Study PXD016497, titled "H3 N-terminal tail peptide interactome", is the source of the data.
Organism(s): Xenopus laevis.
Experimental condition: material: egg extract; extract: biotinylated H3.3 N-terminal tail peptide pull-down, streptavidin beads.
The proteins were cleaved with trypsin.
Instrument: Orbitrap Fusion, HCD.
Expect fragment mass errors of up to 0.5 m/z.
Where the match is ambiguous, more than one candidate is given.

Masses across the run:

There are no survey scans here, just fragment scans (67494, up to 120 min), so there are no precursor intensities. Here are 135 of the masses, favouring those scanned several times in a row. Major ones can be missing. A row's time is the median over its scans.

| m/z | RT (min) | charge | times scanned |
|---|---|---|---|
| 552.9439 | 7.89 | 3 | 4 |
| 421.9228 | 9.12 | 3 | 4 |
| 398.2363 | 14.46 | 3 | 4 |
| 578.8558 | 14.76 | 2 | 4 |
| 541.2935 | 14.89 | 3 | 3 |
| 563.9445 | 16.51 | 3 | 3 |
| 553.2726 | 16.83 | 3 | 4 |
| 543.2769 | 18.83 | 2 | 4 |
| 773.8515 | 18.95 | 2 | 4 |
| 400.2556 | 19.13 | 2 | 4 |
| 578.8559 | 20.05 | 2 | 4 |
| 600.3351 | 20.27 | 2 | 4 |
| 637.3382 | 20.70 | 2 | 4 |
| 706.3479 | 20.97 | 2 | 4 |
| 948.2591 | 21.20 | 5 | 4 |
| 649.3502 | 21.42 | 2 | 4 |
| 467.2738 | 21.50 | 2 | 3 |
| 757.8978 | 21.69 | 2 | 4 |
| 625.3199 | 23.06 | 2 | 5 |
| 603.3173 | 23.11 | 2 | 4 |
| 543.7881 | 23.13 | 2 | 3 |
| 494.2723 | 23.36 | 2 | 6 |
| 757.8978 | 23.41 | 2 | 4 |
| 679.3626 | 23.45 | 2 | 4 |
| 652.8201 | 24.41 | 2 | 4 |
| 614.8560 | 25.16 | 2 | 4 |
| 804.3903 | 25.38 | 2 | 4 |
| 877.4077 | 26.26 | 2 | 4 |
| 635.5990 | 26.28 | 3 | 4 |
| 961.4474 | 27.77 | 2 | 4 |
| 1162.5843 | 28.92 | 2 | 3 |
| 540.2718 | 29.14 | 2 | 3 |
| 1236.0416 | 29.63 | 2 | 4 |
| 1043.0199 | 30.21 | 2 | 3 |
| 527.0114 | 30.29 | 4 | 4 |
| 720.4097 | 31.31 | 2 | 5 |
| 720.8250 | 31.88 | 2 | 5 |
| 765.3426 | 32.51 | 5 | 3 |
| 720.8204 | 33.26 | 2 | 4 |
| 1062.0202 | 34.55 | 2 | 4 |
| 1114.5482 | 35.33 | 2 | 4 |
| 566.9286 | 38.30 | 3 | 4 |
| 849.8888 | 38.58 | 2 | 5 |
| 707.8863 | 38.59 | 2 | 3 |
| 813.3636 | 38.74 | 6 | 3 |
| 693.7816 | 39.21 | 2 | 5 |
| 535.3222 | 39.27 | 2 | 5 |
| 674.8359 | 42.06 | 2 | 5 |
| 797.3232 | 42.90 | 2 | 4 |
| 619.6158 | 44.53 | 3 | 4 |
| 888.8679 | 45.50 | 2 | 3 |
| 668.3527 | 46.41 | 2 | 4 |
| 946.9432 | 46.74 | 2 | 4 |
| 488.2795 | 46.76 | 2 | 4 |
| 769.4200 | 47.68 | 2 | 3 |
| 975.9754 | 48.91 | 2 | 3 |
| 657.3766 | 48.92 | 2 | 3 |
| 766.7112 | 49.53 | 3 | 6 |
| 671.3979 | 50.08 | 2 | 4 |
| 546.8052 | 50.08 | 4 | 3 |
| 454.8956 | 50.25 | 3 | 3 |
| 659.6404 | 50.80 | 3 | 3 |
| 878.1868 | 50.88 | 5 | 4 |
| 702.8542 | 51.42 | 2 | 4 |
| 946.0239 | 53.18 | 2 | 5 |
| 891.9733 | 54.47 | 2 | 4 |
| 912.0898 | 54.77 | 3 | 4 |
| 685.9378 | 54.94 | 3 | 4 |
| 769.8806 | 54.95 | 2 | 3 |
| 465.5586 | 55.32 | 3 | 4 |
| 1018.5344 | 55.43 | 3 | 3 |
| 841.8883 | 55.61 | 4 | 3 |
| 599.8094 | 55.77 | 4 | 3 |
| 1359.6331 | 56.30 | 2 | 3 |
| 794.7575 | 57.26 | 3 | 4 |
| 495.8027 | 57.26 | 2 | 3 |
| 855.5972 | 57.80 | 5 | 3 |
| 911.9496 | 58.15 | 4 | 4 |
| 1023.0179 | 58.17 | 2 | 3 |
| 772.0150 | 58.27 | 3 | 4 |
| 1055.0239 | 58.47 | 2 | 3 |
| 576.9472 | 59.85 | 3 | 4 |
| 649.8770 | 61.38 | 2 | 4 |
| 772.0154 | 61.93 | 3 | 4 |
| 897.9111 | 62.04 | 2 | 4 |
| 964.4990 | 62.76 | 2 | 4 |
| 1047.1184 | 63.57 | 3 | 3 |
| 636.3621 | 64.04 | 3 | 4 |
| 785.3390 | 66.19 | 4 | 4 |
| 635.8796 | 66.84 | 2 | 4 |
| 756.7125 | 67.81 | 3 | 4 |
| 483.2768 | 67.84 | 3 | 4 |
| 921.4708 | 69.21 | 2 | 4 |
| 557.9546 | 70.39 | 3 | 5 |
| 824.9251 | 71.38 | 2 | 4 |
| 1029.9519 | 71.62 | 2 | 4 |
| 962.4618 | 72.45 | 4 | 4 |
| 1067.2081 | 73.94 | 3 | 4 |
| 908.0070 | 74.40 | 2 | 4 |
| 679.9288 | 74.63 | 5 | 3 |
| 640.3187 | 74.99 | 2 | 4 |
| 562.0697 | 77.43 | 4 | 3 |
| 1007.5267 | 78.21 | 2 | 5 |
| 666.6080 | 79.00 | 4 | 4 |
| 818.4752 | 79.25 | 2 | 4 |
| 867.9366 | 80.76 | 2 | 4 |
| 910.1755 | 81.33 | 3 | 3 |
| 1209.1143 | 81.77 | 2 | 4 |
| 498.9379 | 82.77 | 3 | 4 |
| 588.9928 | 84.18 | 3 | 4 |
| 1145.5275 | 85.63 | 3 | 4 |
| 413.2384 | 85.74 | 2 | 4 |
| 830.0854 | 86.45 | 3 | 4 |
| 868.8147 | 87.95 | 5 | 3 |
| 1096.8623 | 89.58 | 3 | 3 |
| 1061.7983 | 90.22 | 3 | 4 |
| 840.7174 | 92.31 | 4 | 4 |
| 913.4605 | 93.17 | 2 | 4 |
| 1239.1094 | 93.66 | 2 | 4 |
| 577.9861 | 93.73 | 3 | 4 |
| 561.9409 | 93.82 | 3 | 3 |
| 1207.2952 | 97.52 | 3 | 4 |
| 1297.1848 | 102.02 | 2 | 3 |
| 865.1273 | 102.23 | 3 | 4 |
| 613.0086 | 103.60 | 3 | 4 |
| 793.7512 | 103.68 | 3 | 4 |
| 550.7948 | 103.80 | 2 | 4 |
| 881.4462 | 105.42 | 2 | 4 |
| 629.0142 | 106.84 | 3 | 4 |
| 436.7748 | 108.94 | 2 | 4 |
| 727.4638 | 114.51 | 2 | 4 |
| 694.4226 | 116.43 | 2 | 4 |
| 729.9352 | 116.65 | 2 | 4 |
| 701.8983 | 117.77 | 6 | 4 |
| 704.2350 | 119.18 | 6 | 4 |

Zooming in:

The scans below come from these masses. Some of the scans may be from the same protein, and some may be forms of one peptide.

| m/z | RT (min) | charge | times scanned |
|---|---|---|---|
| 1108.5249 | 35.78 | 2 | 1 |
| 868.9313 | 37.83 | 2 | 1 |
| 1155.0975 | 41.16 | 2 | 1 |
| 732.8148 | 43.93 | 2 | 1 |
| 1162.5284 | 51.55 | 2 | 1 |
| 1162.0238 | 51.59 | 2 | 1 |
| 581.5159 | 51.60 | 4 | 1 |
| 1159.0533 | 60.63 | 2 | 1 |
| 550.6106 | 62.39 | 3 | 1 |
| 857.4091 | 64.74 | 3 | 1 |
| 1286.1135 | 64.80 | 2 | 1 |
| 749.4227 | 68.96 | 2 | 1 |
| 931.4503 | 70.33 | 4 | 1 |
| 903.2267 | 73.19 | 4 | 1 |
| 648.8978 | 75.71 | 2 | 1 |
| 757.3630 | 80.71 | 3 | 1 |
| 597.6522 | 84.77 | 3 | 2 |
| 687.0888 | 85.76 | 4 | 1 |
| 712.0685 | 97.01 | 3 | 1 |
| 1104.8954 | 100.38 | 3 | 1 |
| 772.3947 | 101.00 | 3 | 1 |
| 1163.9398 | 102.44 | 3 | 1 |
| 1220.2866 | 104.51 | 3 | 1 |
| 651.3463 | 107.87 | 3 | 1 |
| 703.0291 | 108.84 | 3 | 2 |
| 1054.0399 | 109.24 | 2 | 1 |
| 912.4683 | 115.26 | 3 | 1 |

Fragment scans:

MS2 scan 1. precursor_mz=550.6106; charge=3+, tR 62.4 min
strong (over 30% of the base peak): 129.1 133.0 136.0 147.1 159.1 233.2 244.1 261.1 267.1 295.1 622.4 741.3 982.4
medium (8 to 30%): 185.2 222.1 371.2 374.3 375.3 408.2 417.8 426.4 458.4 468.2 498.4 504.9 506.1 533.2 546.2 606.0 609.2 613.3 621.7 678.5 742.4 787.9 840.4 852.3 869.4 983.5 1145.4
Fragment annotation: 147.1 y1, 244.1 y2, 468.2 y4, 741.3 y6, 371.2 y6^2+, 869.4 y7, 982.4 y8, 1145.4 y9, 621.7 y10^2+, 678.5 y11^2+, 295.1 b2, 408.2 b3, 129.1 y1-H2O, 852.3 y7-NH3, 267.1 a2, 136.0 imm. Y, 159.1 imm. W, 742.4 y6 isotope, 983.5 y8 isotope
Candidate: MYLPYLQSWSHPK
Assignment confidence: 0.99
Source protein: Ubiquitin-conjugating enzyme E2-like isoform X1 (uevld.L, A0A1L8GI47)

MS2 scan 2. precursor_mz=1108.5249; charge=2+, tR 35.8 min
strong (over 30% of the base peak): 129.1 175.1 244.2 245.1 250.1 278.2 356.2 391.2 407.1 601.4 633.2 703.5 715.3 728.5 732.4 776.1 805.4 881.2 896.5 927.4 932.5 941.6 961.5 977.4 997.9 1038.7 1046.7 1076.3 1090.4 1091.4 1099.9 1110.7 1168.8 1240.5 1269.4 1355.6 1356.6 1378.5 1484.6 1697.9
Fragment annotation: 244.2 y2, 407.1 y3, 728.5 y6, 1355.6 y12, 278.2 b2, 391.2 b3, 633.2 b5, 732.4 b6, 129.1 y1-H2O, 715.3 b6-NH3, 250.1 a2, 1356.6 y12 isotope
Candidate: NYIQNVQSTSQSHSFSYPK selected as M+1
Assignment confidence: 0.75
Competing matches: NYIQNVQSTSQ[Deamidated]SHSFSYPK (prob. 0.15)
Source protein: Nuclear pore complex protein Nup153 (nup153.S, A0A1L8FSD4)

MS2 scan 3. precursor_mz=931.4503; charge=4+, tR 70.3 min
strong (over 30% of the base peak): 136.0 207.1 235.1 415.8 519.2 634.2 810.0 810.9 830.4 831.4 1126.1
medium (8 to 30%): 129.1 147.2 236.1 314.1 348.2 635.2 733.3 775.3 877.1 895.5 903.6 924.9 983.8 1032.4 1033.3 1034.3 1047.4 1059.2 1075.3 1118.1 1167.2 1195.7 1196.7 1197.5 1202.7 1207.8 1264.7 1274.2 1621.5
Fragment annotation: 519.2 y5, 634.2 y6, 733.3 y7, 830.4 y8, 415.8 y8^2+, 1032.4 y10, 1196.7 y21^2+, 983.8 y27^3+, 1126.1 y31^3+, 235.1 b2, 348.2 b3, 1264.7 b23^2+, 903.6 b17-H2O^2+, 207.1 a2, 136.0 imm. Y, 831.4 y8 isotope, 1033.3 y10 isotope
Candidate: SFIGQQLSAGDKVYTVEKADNFEYSDPVDGSISR
Assignment confidence: 0.90
Source protein: EF-hand calcium-binding domain-containing protein 7 (XELAEV_18022995mg, A0A974D485)

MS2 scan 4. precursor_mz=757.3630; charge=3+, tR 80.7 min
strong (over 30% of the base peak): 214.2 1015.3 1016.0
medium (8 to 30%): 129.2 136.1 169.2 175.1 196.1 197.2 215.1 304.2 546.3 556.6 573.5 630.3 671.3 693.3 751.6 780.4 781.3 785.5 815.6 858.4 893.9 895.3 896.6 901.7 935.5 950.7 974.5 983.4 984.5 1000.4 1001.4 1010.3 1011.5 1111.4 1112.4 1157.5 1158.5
Fragment annotation: 175.1 y1, 304.2 y2, 546.3 y4, 693.3 y5, 780.4 y6, 895.3 y7, 1010.3 y8, 1157.5 y9, 1015.3 y17^2+, 1000.4 b9, 214.2 a2, 751.6 precursor-H2O^3+, 781.3 y6 isotope, 1001.4 b9 isotope, 1158.5 y9 isotope
Candidate: QLPFRGDEGIFDDSFIEER
Assignment confidence: 0.99
Source protein: Sorting nexin-3 (snx3.L, Q6DDK9)

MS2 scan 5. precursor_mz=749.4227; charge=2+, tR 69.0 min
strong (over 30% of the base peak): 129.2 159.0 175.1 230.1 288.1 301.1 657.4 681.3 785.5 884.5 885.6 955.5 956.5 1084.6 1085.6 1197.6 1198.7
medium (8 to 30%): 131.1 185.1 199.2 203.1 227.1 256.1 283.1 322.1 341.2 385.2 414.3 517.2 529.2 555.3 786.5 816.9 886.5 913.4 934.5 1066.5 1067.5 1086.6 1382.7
Fragment annotation: 288.1 y2, 529.2 y4, 657.4 y5, 785.5 y6, 884.5 y7, 955.5 y8, 1084.6 y9, 1197.6 y10, 159.0 b2, 230.1 b3, 301.1 b4, 414.3 b5, 1066.5 y9-H2O, 1067.5 y9-NH3, 283.1 b4-H2O, 131.1 a2, 786.5 y6 isotope, 956.5 y8 isotope, 1085.6 y9 isotope
Candidate: SAAAIEAVQQQLRL
Assignment confidence: 0.99
Source protein: Ubiquitin-conjugating enzyme E2-like isoform X1 (uevld.L, A0A1L8GI47)

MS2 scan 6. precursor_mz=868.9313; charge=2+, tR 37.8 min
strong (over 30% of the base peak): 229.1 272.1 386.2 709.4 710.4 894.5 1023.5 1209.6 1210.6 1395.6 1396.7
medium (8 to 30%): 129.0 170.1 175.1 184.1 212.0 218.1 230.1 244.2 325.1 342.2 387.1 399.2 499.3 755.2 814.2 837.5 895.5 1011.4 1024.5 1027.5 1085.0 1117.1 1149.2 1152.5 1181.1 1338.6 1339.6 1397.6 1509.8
Fragment annotation: 175.1 y1, 272.1 y2, 386.2 y3, 499.3 y4, 709.4 y6, 837.5 y7, 894.5 y8, 1023.5 y9, 1152.5 y10, 1209.6 y11, 1338.6 y12, 1395.6 y13, 755.2 y14^2+, 229.1 b2, 342.2 b3, 399.2 b4, 212.0 b2-NH3, 325.1 b3-NH3, 1011.4 b10-NH3, 387.1 y3 isotope, 710.4 y6 isotope, 895.5 y8 isotope, 1024.5 y9 isotope, 1210.6 y11 isotope, 1339.6 y12 isotope, 1396.7 y13 isotope
Candidate: NNIGEGEEGQPLINPR
Assignment confidence: 0.99
Source protein: E3 ubiquitin-protein ligase (rnf146.L, A0A974HJJ1)

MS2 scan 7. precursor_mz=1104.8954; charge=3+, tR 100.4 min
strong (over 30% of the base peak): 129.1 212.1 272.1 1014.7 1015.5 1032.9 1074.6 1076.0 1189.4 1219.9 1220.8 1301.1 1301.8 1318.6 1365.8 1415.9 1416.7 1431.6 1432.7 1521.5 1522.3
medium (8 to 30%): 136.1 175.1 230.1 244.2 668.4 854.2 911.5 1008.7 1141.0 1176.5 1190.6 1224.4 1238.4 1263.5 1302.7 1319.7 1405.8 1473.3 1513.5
Fragment annotation: 175.1 y1, 668.4 y6, 911.5 y8, 1074.6 y9, 1189.4 y10, 1318.6 y11, 1431.6 y12, 854.2 y14^2+, 1032.9 y17^2+, 1076.0 y18^2+, 1141.0 y19^2+, 1176.5 y20^2+, 1219.9 y21^2+, 1301.1 y22^2+, 1415.9 y24^2+, 1014.7 y26^3+, 244.2 a3, 272.1 y2 or b3, 1521.5 y26^2+ or b27^2+, 136.1 imm. Y, 1319.7 y11 isotope, 1432.7 y12 isotope
Candidate: TGIPNTQYSAESPFIFKLEDYQDAVIIPR
Assignment confidence: 0.99
Source protein: Endoribonuclease Dicer-L (dicer1.L, A0A974H8H3)

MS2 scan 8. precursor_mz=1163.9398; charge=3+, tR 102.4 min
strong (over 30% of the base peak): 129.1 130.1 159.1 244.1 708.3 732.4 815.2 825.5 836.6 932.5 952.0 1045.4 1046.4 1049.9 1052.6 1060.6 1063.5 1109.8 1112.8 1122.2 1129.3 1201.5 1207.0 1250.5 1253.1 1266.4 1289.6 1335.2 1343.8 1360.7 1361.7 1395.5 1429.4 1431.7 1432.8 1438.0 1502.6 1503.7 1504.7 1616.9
Fragment annotation: 159.1 y3^2+, 1060.6 y11, 1289.6 y13, 1360.7 y14, 1431.7 y15, 1129.3 y24^2+, 1063.5 b11, 129.1 y1-H2O, 815.2 b18-H2O^2+, 1502.6 y16 or b16, 1361.7 y14 isotope, 1432.8 y15 isotope
Candidate: FGSVSNTVSLAPAAISSGLQVAAANDDSNLAATAGLK selected as M+1
Assignment confidence: 0.60
Source protein: Nuclear pore complex protein Nup153 (nup153.S, A0A1L8FSD4), if the peptide is right

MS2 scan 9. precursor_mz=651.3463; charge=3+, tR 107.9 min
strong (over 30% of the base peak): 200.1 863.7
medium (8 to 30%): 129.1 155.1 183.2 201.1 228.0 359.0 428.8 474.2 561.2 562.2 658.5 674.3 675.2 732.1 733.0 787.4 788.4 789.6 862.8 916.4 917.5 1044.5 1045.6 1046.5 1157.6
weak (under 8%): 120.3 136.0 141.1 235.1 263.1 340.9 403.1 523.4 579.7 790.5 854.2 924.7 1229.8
Fragment annotation: 474.2 y4, 561.2 y5, 674.3 y6, 787.4 y7, 916.4 y8, 1044.5 y9, 1157.6 y10, 579.7 y10^2+, 658.5 y12^2+, 732.1 y13^2+, 789.6 y14^2+, 862.8 y15^2+, 228.0 b2, 200.1 a2, 562.2 y5 isotope, 917.5 y8 isotope, 1045.6 y9 isotope
Candidate: NIFDFSALKELLSGQNR
Assignment confidence: 0.99
Source protein: EF-hand calcium-binding domain-containing protein 7 (XELAEV_18022995mg, A0A974D485)

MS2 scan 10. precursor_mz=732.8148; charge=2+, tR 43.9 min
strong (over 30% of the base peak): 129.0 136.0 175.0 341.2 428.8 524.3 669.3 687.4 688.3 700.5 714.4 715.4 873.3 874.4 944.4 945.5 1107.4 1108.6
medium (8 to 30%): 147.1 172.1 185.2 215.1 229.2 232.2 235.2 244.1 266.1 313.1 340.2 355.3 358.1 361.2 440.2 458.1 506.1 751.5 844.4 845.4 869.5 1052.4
Fragment annotation: 175.0 y1, 232.2 y2, 361.2 y3, 524.3 y4, 687.4 y5, 873.3 y6, 944.4 y7, 1107.4 y8, 172.1 b2, 229.2 b3, 358.1 b4, 215.1 y2-NH3, 669.3 y5-H2O, 340.2 b4-H2O, 341.2 b4-NH3, 136.0 imm. Y, 688.3 y5 isotope, 874.4 y6 isotope, 945.5 y7 isotope, 1108.6 y8 isotope
Candidate: GNGEYAWYYEGR
Assignment confidence: 0.99
Source protein: E3 ubiquitin-protein ligase (rnf146.L, A0A974HJJ1)

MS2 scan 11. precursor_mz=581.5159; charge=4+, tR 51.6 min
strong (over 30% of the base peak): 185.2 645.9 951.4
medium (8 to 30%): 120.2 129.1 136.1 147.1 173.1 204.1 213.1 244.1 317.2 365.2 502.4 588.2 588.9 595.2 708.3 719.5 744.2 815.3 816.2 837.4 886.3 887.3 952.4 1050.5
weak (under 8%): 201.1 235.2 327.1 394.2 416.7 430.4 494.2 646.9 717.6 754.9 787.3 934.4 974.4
Fragment annotation: 147.1 y1, 204.1 y2, 317.2 y3, 430.4 y4, 502.4 y9^2+, 645.9 y12^2+, 719.5 y13^2+, 754.9 y14^2+, 213.1 b4^2+, 744.2 b7, 815.3 b8, 886.3 b9, 129.1 y1-H2O, 787.3 a8, 588.2 y11^2+ or b17^3+, 120.2 imm. F, 816.2 b8 isotope
Candidate: TGEHDFGAAFDGDGDRNMILGK
Assignment confidence: 0.99
Source protein: EF-hand calcium-binding domain-containing protein 7 (XELAEV_18022995mg, A0A974D485)

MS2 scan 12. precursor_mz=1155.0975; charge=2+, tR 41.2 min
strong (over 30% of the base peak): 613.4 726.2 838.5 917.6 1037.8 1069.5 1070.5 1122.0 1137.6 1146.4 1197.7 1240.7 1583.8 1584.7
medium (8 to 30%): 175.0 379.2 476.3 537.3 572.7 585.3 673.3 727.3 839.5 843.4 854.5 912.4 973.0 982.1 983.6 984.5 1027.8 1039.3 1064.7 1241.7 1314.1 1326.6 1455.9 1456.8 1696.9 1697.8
Fragment annotation: 175.0 y1, 673.3 y6, 843.4 y8, 1069.5 y10, 1197.7 y11, 1326.6 y12, 1455.9 y13, 1583.8 y14, 1696.9 y15, 917.6 y16^2+, 476.3 b4, 613.4 b5, 726.2 b6, 854.5 b7, 983.6 b8, 1240.7 b10, 1064.7 y19-H2O^2+, 585.3 a5, 1146.4 precursor-H2O^2+, 727.3 b6 isotope, 1070.5 y10 isotope, 1241.7 b10 isotope
Candidate: YALQHIQEEKPEGLINEAAR
Assignment confidence: 0.99
Source protein: CobW C-terminal domain-containing protein (XELAEV_18006854mg, A0A974E0K7)

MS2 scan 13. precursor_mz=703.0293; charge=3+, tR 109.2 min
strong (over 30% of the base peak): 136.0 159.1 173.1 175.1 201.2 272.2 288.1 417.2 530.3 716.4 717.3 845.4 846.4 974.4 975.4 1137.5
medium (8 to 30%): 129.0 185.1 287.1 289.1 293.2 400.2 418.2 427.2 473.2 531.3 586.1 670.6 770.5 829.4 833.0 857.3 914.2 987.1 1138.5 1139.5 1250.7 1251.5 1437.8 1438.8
Fragment annotation: 175.1 y1, 288.1 y2, 417.2 y3, 530.3 y4, 716.4 y5, 845.4 y6, 974.4 y7, 1137.5 y8, 1250.7 y9, 201.2 b2, 272.2 b3, 857.3 b9, 400.2 y3-NH3, 173.1 a2, 136.0 imm. Y, 159.1 imm. W, 531.3 y4 isotope, 975.4 y7 isotope, 1138.5 y8 isotope
Candidate: SLAISQAGELYEEWLELR
Assignment confidence: 0.99
Source protein: CobW C-terminal domain-containing protein (XELAEV_18006854mg, A0A974E0K7)

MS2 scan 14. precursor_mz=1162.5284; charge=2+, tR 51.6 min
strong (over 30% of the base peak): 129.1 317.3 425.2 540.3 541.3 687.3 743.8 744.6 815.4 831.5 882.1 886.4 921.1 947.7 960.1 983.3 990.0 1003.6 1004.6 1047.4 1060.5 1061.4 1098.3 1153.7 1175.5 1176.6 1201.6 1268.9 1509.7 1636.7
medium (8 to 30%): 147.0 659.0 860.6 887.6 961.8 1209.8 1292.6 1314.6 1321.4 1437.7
Fragment annotation: 147.0 y1, 317.3 y3, 831.5 y7, 1003.6 y9, 1175.5 y11, 1437.7 y13, 1636.7 y16, 425.2 b4, 540.3 b5, 687.3 b6, 815.4 b8, 886.4 b9, 882.1 b17^2+, 1060.5 b20^2+, 129.1 y1-H2O, 1292.6 a13, 1176.6 y11 isotope
Candidate: TGEHDFGAAFDGDGDRNMILGK selected as M+1
Assignment confidence: 0.99
Source protein: EF-hand calcium-binding domain-containing protein 7 (XELAEV_18022995mg, A0A974D485)

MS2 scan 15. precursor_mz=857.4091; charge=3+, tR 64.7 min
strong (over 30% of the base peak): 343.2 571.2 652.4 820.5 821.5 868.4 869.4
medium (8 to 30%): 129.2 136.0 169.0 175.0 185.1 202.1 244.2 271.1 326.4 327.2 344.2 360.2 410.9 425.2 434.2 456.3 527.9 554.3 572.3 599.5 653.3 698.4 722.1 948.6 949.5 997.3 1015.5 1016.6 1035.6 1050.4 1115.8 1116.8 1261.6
Fragment annotation: 175.0 y1, 343.2 y3, 456.3 y4, 652.4 y6, 820.5 y8, 410.9 y8^2+, 948.6 y9, 1035.6 y10, 653.3 y6 isotope, 821.5 y8 isotope
Candidate: ESSADGADNMAALGASSSQPAPVLPAR
Assignment confidence: 0.90
Source protein: E3 ubiquitin-protein ligase (rnf146.L, A0A974HJJ1)

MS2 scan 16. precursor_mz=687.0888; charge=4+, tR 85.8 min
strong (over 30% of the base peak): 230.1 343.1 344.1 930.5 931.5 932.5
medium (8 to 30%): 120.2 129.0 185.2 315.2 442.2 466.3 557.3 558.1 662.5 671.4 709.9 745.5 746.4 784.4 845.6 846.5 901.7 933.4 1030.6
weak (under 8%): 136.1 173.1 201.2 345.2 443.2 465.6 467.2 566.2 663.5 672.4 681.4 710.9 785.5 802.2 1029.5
Fragment annotation: 681.4 y11^2+, 709.9 y12^2+, 745.5 y13^2+, 802.2 y14^2+, 845.6 y15^2+, 566.2 b5, 129.0 a2 or y1-H2O, 120.2 imm. F, 136.1 imm. Y
Candidate: VGFYVNTFQSIAGLEENFHKEMGK
Assignment confidence: 0.90
Source protein: Myc box-dependent-interacting protein 1 (bin1.S, A0A8J1LVQ7)

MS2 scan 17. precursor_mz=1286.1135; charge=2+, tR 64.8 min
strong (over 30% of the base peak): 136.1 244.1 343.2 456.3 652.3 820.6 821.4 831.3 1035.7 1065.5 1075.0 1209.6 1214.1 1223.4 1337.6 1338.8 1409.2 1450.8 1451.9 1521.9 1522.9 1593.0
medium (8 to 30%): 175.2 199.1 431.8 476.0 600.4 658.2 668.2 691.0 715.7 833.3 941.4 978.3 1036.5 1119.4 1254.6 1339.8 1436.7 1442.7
Fragment annotation: 175.2 y1, 343.2 y3, 456.3 y4, 652.3 y6, 820.6 y8, 1035.7 y10, 1209.6 y12, 1337.6 y14, 1450.8 y15, 1521.9 y16, 1593.0 y17, 978.3 b10, 199.1 b2-H2O, 600.4 b7-H2O, 1338.8 y14 isotope
Candidate: ESSADGADNMAALGASSSQPAPVLPAR selected as M+1
Assignment confidence: 0.90
Source protein: E3 ubiquitin-protein ligase (rnf146.L, A0A974HJJ1)

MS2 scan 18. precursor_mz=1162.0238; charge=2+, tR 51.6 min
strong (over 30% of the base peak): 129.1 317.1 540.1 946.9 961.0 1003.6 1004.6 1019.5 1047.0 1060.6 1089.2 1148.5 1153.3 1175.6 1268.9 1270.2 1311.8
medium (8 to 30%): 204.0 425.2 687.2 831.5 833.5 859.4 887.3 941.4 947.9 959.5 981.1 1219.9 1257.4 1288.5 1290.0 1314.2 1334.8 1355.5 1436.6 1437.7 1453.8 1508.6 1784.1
Fragment annotation: 204.0 y2, 317.1 y3, 831.5 y7, 1003.6 y9, 1175.6 y11, 1437.7 y13, 1508.6 y14, 1784.1 y17, 425.2 b4, 540.1 b5, 687.2 b6, 1148.5 b11, 1060.6 b20^2+, 1089.2 b21^2+, 129.1 y1-H2O, 1153.3 precursor-H2O^2+, 1004.6 y9 isotope
Candidate: TGEHDFGAAFDGDGDRNMILGK
Assignment confidence: 0.99
Source protein: EF-hand calcium-binding domain-containing protein 7 (XELAEV_18022995mg, A0A974D485)

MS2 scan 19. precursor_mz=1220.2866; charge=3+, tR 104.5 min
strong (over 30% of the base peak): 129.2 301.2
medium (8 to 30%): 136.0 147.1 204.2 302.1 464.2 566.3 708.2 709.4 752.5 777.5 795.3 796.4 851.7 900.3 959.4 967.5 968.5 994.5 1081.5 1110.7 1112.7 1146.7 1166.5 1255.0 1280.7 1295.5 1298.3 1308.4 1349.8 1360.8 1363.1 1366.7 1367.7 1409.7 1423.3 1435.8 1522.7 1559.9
Fragment annotation: 147.1 y1, 204.2 y2, 301.2 y3, 464.2 y4, 708.2 y6, 795.3 y7, 967.5 y9, 1295.5 y12, 1409.7 y13, 1522.7 y14, 1146.7 y22^2+, 1166.5 b11, 1366.7 b13, 129.2 y1-H2O, 777.5 y7-H2O, 1349.8 b13-NH3, 959.4 b19-H2O^2+, 1280.7 b25-H2O^2+, 1423.3 b28-H2O^2+, 1435.8 a14, 136.0 imm. Y, 796.4 y7 isotope, 1367.7 b13 isotope
Candidate: KPSFNLSAFSSLSPSLGNTSILNSQLGDSPFYPGK selected as M+1
Assignment confidence: 0.85
Source protein: Nuclear pore complex protein Nup153 (nup153.S, A0A1L8FSD4)

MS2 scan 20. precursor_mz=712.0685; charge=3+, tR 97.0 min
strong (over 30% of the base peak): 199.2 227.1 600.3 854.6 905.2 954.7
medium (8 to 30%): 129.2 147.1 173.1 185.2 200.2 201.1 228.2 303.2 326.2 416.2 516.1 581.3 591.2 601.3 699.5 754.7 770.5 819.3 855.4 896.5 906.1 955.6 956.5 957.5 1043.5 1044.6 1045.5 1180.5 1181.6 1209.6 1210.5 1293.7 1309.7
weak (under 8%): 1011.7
Fragment annotation: 147.1 y1, 303.2 y3, 416.2 y4, 600.3 y6, 699.5 y7, 770.5 y8, 956.5 y9, 1043.5 y10, 1180.5 y11, 591.2 y11^2+, 1293.7 y12, 754.7 y14^2+, 819.3 y15^2+, 854.6 y16^2+, 905.2 y17^2+, 954.7 y18^2+, 227.1 b2, 326.2 b3, 129.2 y1-H2O, 199.2 a2, 601.3 y6 isotope, 957.5 y9 isotope
Candidate: LLVTAEDVLHSWAVPSLGVK
Assignment confidence: 0.99
Source protein: Cytochrome c oxidase subunit 2 (mt-co2, P00407)

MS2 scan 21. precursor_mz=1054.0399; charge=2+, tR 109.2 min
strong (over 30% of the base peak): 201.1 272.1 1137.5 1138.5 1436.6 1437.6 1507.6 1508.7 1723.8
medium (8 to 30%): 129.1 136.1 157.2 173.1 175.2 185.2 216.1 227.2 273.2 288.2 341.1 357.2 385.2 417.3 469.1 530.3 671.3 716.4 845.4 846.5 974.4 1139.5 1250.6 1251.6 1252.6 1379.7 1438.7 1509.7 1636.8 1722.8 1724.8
Same neutral mass as scan 13, at another charge and at about the same time. The peaks in common include that scan's y2, y3, y4, y5, y6, y7, y8 and y9.
Fragment annotation: 175.2 y1, 288.2 y2, 417.3 y3, 530.3 y4, 716.4 y5, 845.4 y6, 974.4 y7, 1137.5 y8, 1250.6 y9, 1379.7 y10, 1436.6 y11, 1507.6 y12, 1722.8 y14, 201.1 b2, 272.1 b3, 385.2 b4, 671.3 b7, 157.2 y1-H2O, 173.1 a2, 357.2 a4, 136.1 imm. Y, 846.5 y6 isotope, 1138.5 y8 isotope, 1437.6 y11 isotope, 1508.7 y12 isotope
Candidate: SLAISQAGELYEEWLELR
Assignment confidence: 0.99
Source protein: CobW C-terminal domain-containing protein (XELAEV_18006854mg, A0A974E0K7)

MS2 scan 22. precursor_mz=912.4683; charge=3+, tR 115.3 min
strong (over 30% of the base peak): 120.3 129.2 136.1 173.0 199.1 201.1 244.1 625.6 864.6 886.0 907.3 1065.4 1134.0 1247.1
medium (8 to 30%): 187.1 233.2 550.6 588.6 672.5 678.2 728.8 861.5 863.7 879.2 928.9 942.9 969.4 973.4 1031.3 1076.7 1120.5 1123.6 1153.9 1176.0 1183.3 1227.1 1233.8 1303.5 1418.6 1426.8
Fragment annotation: nothing assigned
Candidate: no confident match

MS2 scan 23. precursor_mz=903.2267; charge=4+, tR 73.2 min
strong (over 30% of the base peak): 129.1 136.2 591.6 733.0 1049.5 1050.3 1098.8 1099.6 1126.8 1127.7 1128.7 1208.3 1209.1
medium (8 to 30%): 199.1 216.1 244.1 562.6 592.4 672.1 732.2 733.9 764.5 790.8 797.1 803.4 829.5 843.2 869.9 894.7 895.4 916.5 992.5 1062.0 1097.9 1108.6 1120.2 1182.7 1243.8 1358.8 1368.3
Fragment annotation: 244.1 y5^2+, 1182.7 y11, 1049.5 y19^2+, 1097.9 y20^2+, 1126.8 y21^2+, 1208.3 y22^2+, 1243.8 y23^2+, 829.5 y23^3+, 894.7 b8, 562.6 b10^2+, 764.5 b7-NH3, 199.1 a2, 992.5 y18-NH3^2+ or y18-H2O^2+, 136.2 imm. Y
Candidate: LLSKPQNLNDAYGPPSNFLEIDVRNPQTVGVGR selected as M+1
Assignment confidence: 0.85
Source protein: Sorting nexin-3 (snx3.L, Q6DDK9)

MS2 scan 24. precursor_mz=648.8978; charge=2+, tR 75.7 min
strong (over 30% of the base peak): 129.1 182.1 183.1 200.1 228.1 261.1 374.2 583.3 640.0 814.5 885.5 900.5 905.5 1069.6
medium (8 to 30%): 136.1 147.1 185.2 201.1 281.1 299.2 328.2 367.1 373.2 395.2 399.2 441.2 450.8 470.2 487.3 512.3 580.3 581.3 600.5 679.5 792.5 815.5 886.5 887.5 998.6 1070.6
Fragment annotation: 147.1 y1, 261.1 y2, 374.2 y3, 487.3 y4, 600.5 y5, 814.5 y7, 885.5 y8, 998.6 y9, 1069.6 y10, 228.1 b2, 299.2 b3, 129.1 y1-H2O, 470.2 y4-NH3, 281.1 b3-H2O, 395.2 b4-NH3, 580.3 b6-H2O, 792.5 b8-H2O, 905.5 b9-H2O, 200.1 a2, 640.0 precursor-H2O^2+, 815.5 y7 isotope, 886.5 y8 isotope, 1070.6 y10 isotope
Candidate: QVALADVLIINK
Assignment confidence: 0.99
Source protein: CobW C-terminal domain-containing protein (XELAEV_18006854mg, A0A974E0K7)

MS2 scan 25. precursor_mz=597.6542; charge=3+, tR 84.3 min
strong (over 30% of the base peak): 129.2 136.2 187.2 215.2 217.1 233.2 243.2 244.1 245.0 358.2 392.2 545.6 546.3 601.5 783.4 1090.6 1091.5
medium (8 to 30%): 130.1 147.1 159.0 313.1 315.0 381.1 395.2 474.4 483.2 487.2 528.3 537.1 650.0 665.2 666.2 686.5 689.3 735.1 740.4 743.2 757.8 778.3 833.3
Fragment annotation: 147.1 y1, 381.1 y3, 528.3 y4, 665.2 y5, 778.3 y6, 1090.6 y9, 545.6 y9^2+, 215.2 b2, 129.2 y1-H2O, 187.2 a2, 740.4 y12^2+ or b13-H2O^2+
Candidate: TLPFLEPNTIHFSFK
Assignment confidence: 0.99
Source protein: Myotubularin-related protein 6 (mtmr6.L, A0A1L8HJ23)

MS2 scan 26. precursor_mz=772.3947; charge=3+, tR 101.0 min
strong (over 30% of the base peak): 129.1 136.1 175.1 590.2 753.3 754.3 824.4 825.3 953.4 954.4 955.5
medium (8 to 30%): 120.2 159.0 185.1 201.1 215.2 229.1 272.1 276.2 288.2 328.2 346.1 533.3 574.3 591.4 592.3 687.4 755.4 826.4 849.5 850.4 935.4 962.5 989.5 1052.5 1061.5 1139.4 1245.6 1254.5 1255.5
Fragment annotation: 175.1 y1, 288.2 y2, 533.3 y4, 590.2 y5, 753.3 y6, 824.4 y7, 953.4 y8, 1052.5 y9, 1139.4 y10, 1254.5 y11, 276.2 b2, 849.5 b7, 962.5 b8, 1061.5 b9, 935.4 y8-H2O, 1245.6 b11-H2O, 136.1 imm. Y, 591.4 y5 isotope, 754.3 y6 isotope, 825.3 y7 isotope, 954.4 y8 isotope, 1255.5 y11 isotope
Candidate: FKPFTVEIVDSVEAYGNMLR
Assignment confidence: 0.99
Source protein: EF-hand calcium-binding domain-containing protein 7 (XELAEV_18022995mg, A0A974D485)

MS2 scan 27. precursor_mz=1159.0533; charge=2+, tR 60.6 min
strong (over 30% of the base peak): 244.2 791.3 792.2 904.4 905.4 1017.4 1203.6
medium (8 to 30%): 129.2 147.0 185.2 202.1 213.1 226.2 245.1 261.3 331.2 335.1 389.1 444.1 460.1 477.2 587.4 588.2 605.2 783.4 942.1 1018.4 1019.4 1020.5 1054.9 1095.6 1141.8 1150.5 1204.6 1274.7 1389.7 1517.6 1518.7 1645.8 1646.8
Fragment annotation: 147.0 y1, 261.3 y2, 477.2 y4, 605.2 y5, 791.3 y7, 904.4 y8, 1017.4 y9, 1203.6 y10, 1274.7 y11, 1389.7 y12, 1517.6 y13, 1645.8 y15, 213.1 b2, 244.2 y2-NH3, 460.1 y4-NH3, 588.2 y5-NH3, 783.4 b8-NH3, 185.2 a2, 792.2 y7 isotope, 905.4 y8 isotope, 1018.4 y9 isotope, 1204.6 y10 isotope, 1518.7 y13 isotope, 1646.8 y15 isotope
Candidate: LVNSEEGAQDAWIIGEQSENK
Assignment confidence: 0.99
Source protein: Ubiquitin-conjugating enzyme E2-like isoform X1 (uevld.L, A0A1L8GI47)

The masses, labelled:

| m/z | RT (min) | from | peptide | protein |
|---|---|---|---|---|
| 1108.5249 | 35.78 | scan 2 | NYIQNVQSTSQSHSFSYPK selected as M+1 (uncertain) | nup153.S |
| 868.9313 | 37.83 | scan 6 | NNIGEGEEGQPLINPR | rnf146.L |
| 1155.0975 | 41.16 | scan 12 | YALQHIQEEKPEGLINEAAR | CobW C-terminal domain-containing protein (A0A974E0K7) |
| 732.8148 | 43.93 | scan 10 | GNGEYAWYYEGR | rnf146.L |
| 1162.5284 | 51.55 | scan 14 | TGEHDFGAAFDGDGDRNMILGK selected as M+1 | EF-hand calcium-binding domain-containing protein 7 (A0A974D485) |
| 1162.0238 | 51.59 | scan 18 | TGEHDFGAAFDGDGDRNMILGK | EF-hand calcium-binding domain-containing protein 7 (A0A974D485) |
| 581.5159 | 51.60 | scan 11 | TGEHDFGAAFDGDGDRNMILGK | EF-hand calcium-binding domain-containing protein 7 (A0A974D485) |
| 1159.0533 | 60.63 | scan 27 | LVNSEEGAQDAWIIGEQSENK | uevld.L |
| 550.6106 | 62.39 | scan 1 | MYLPYLQSWSHPK | uevld.L |
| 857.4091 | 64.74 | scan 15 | ESSADGADNMAALGASSSQPAPVLPAR | rnf146.L |
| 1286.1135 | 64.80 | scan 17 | ESSADGADNMAALGASSSQPAPVLPAR selected as M+1 | rnf146.L |
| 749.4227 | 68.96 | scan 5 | SAAAIEAVQQQLRL | uevld.L |
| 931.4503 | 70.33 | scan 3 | SFIGQQLSAGDKVYTVEKADNFEYSDPVDGSISR | EF-hand calcium-binding domain-containing protein 7 (A0A974D485) |
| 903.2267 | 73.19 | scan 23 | LLSKPQNLNDAYGPPSNFLEIDVRNPQTVGVGR selected as M+1 | snx3.L |
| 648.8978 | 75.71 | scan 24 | QVALADVLIINK | CobW C-terminal domain-containing protein (A0A974E0K7) |
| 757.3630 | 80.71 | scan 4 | QLPFRGDEGIFDDSFIEER | snx3.L |
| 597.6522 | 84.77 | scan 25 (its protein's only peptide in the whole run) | TLPFLEPNTIHFSFK | mtmr6.L (rests on one peptide) |
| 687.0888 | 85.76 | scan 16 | VGFYVNTFQSIAGLEENFHKEMGK | bin1.S |
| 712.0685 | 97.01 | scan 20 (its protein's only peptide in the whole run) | LLVTAEDVLHSWAVPSLGVK | mt-co2 (rests on one peptide) |
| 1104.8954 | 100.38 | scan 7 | TGIPNTQYSAESPFIFKLEDYQDAVIIPR | dicer1.L |
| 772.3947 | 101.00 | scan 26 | FKPFTVEIVDSVEAYGNMLR | EF-hand calcium-binding domain-containing protein 7 (A0A974D485) |
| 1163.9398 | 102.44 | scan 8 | FGSVSNTVSLAPAAISSGLQVAAANDDSNLAATAGLK selected as M+1 (uncertain) | nup153.S, if the peptide is right |
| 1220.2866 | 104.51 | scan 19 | KPSFNLSAFSSLSPSLGNTSILNSQLGDSPFYPGK selected as M+1 | nup153.S |
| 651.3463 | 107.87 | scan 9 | NIFDFSALKELLSGQNR | EF-hand calcium-binding domain-containing protein 7 (A0A974D485) |
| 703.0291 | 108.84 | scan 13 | SLAISQAGELYEEWLELR | CobW C-terminal domain-containing protein (A0A974E0K7) |
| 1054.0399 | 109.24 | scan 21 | SLAISQAGELYEEWLELR | CobW C-terminal domain-containing protein (A0A974E0K7) |
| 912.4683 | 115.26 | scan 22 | unknown | - |

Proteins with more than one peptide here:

- Scans 1, 5 and 27: 3 peptides of Ubiquitin-conjugating enzyme E2-like isoform X1 (uevld.L, A0A1L8GI47). These scans cover residues 109-121, 329-349 and 463-476 of its 476 residues.
- Scans 2 and 19: 2 peptides of Nuclear pore complex protein Nup153 (nup153.S, A0A1L8FSD4). These scans cover residues 236-270 and 415-433 of its 1585 residues. Scan 8 may belong here too.
- Scans 3, 9, 11, 14, 18 and 26: 4 peptides of EF-hand calcium-binding domain-containing protein 7 (XELAEV_18022995mg, A0A974D485). These scans cover residues 257-293, 354-375 and 529-562 of its 638 residues.
- Scans 4 and 23: 2 peptides of Sorting nexin-3 (snx3.L, Q6DDK9). These scans cover residues 11-43 and 100-118 of its 162 residues.
- Scans 6, 10, 15 and 17: 3 peptides of E3 ubiquitin-protein ligase (rnf146.L, A0A974HJJ1). These scans cover residues 99-110, 194-220 and 259-274 of its 307 residues.
- Scans 12, 13, 21 and 24: 3 peptides of CobW C-terminal domain-containing protein (XELAEV_18006854mg, A0A974E0K7). These scans cover residues 72-89 and 158-189 of its 364 residues.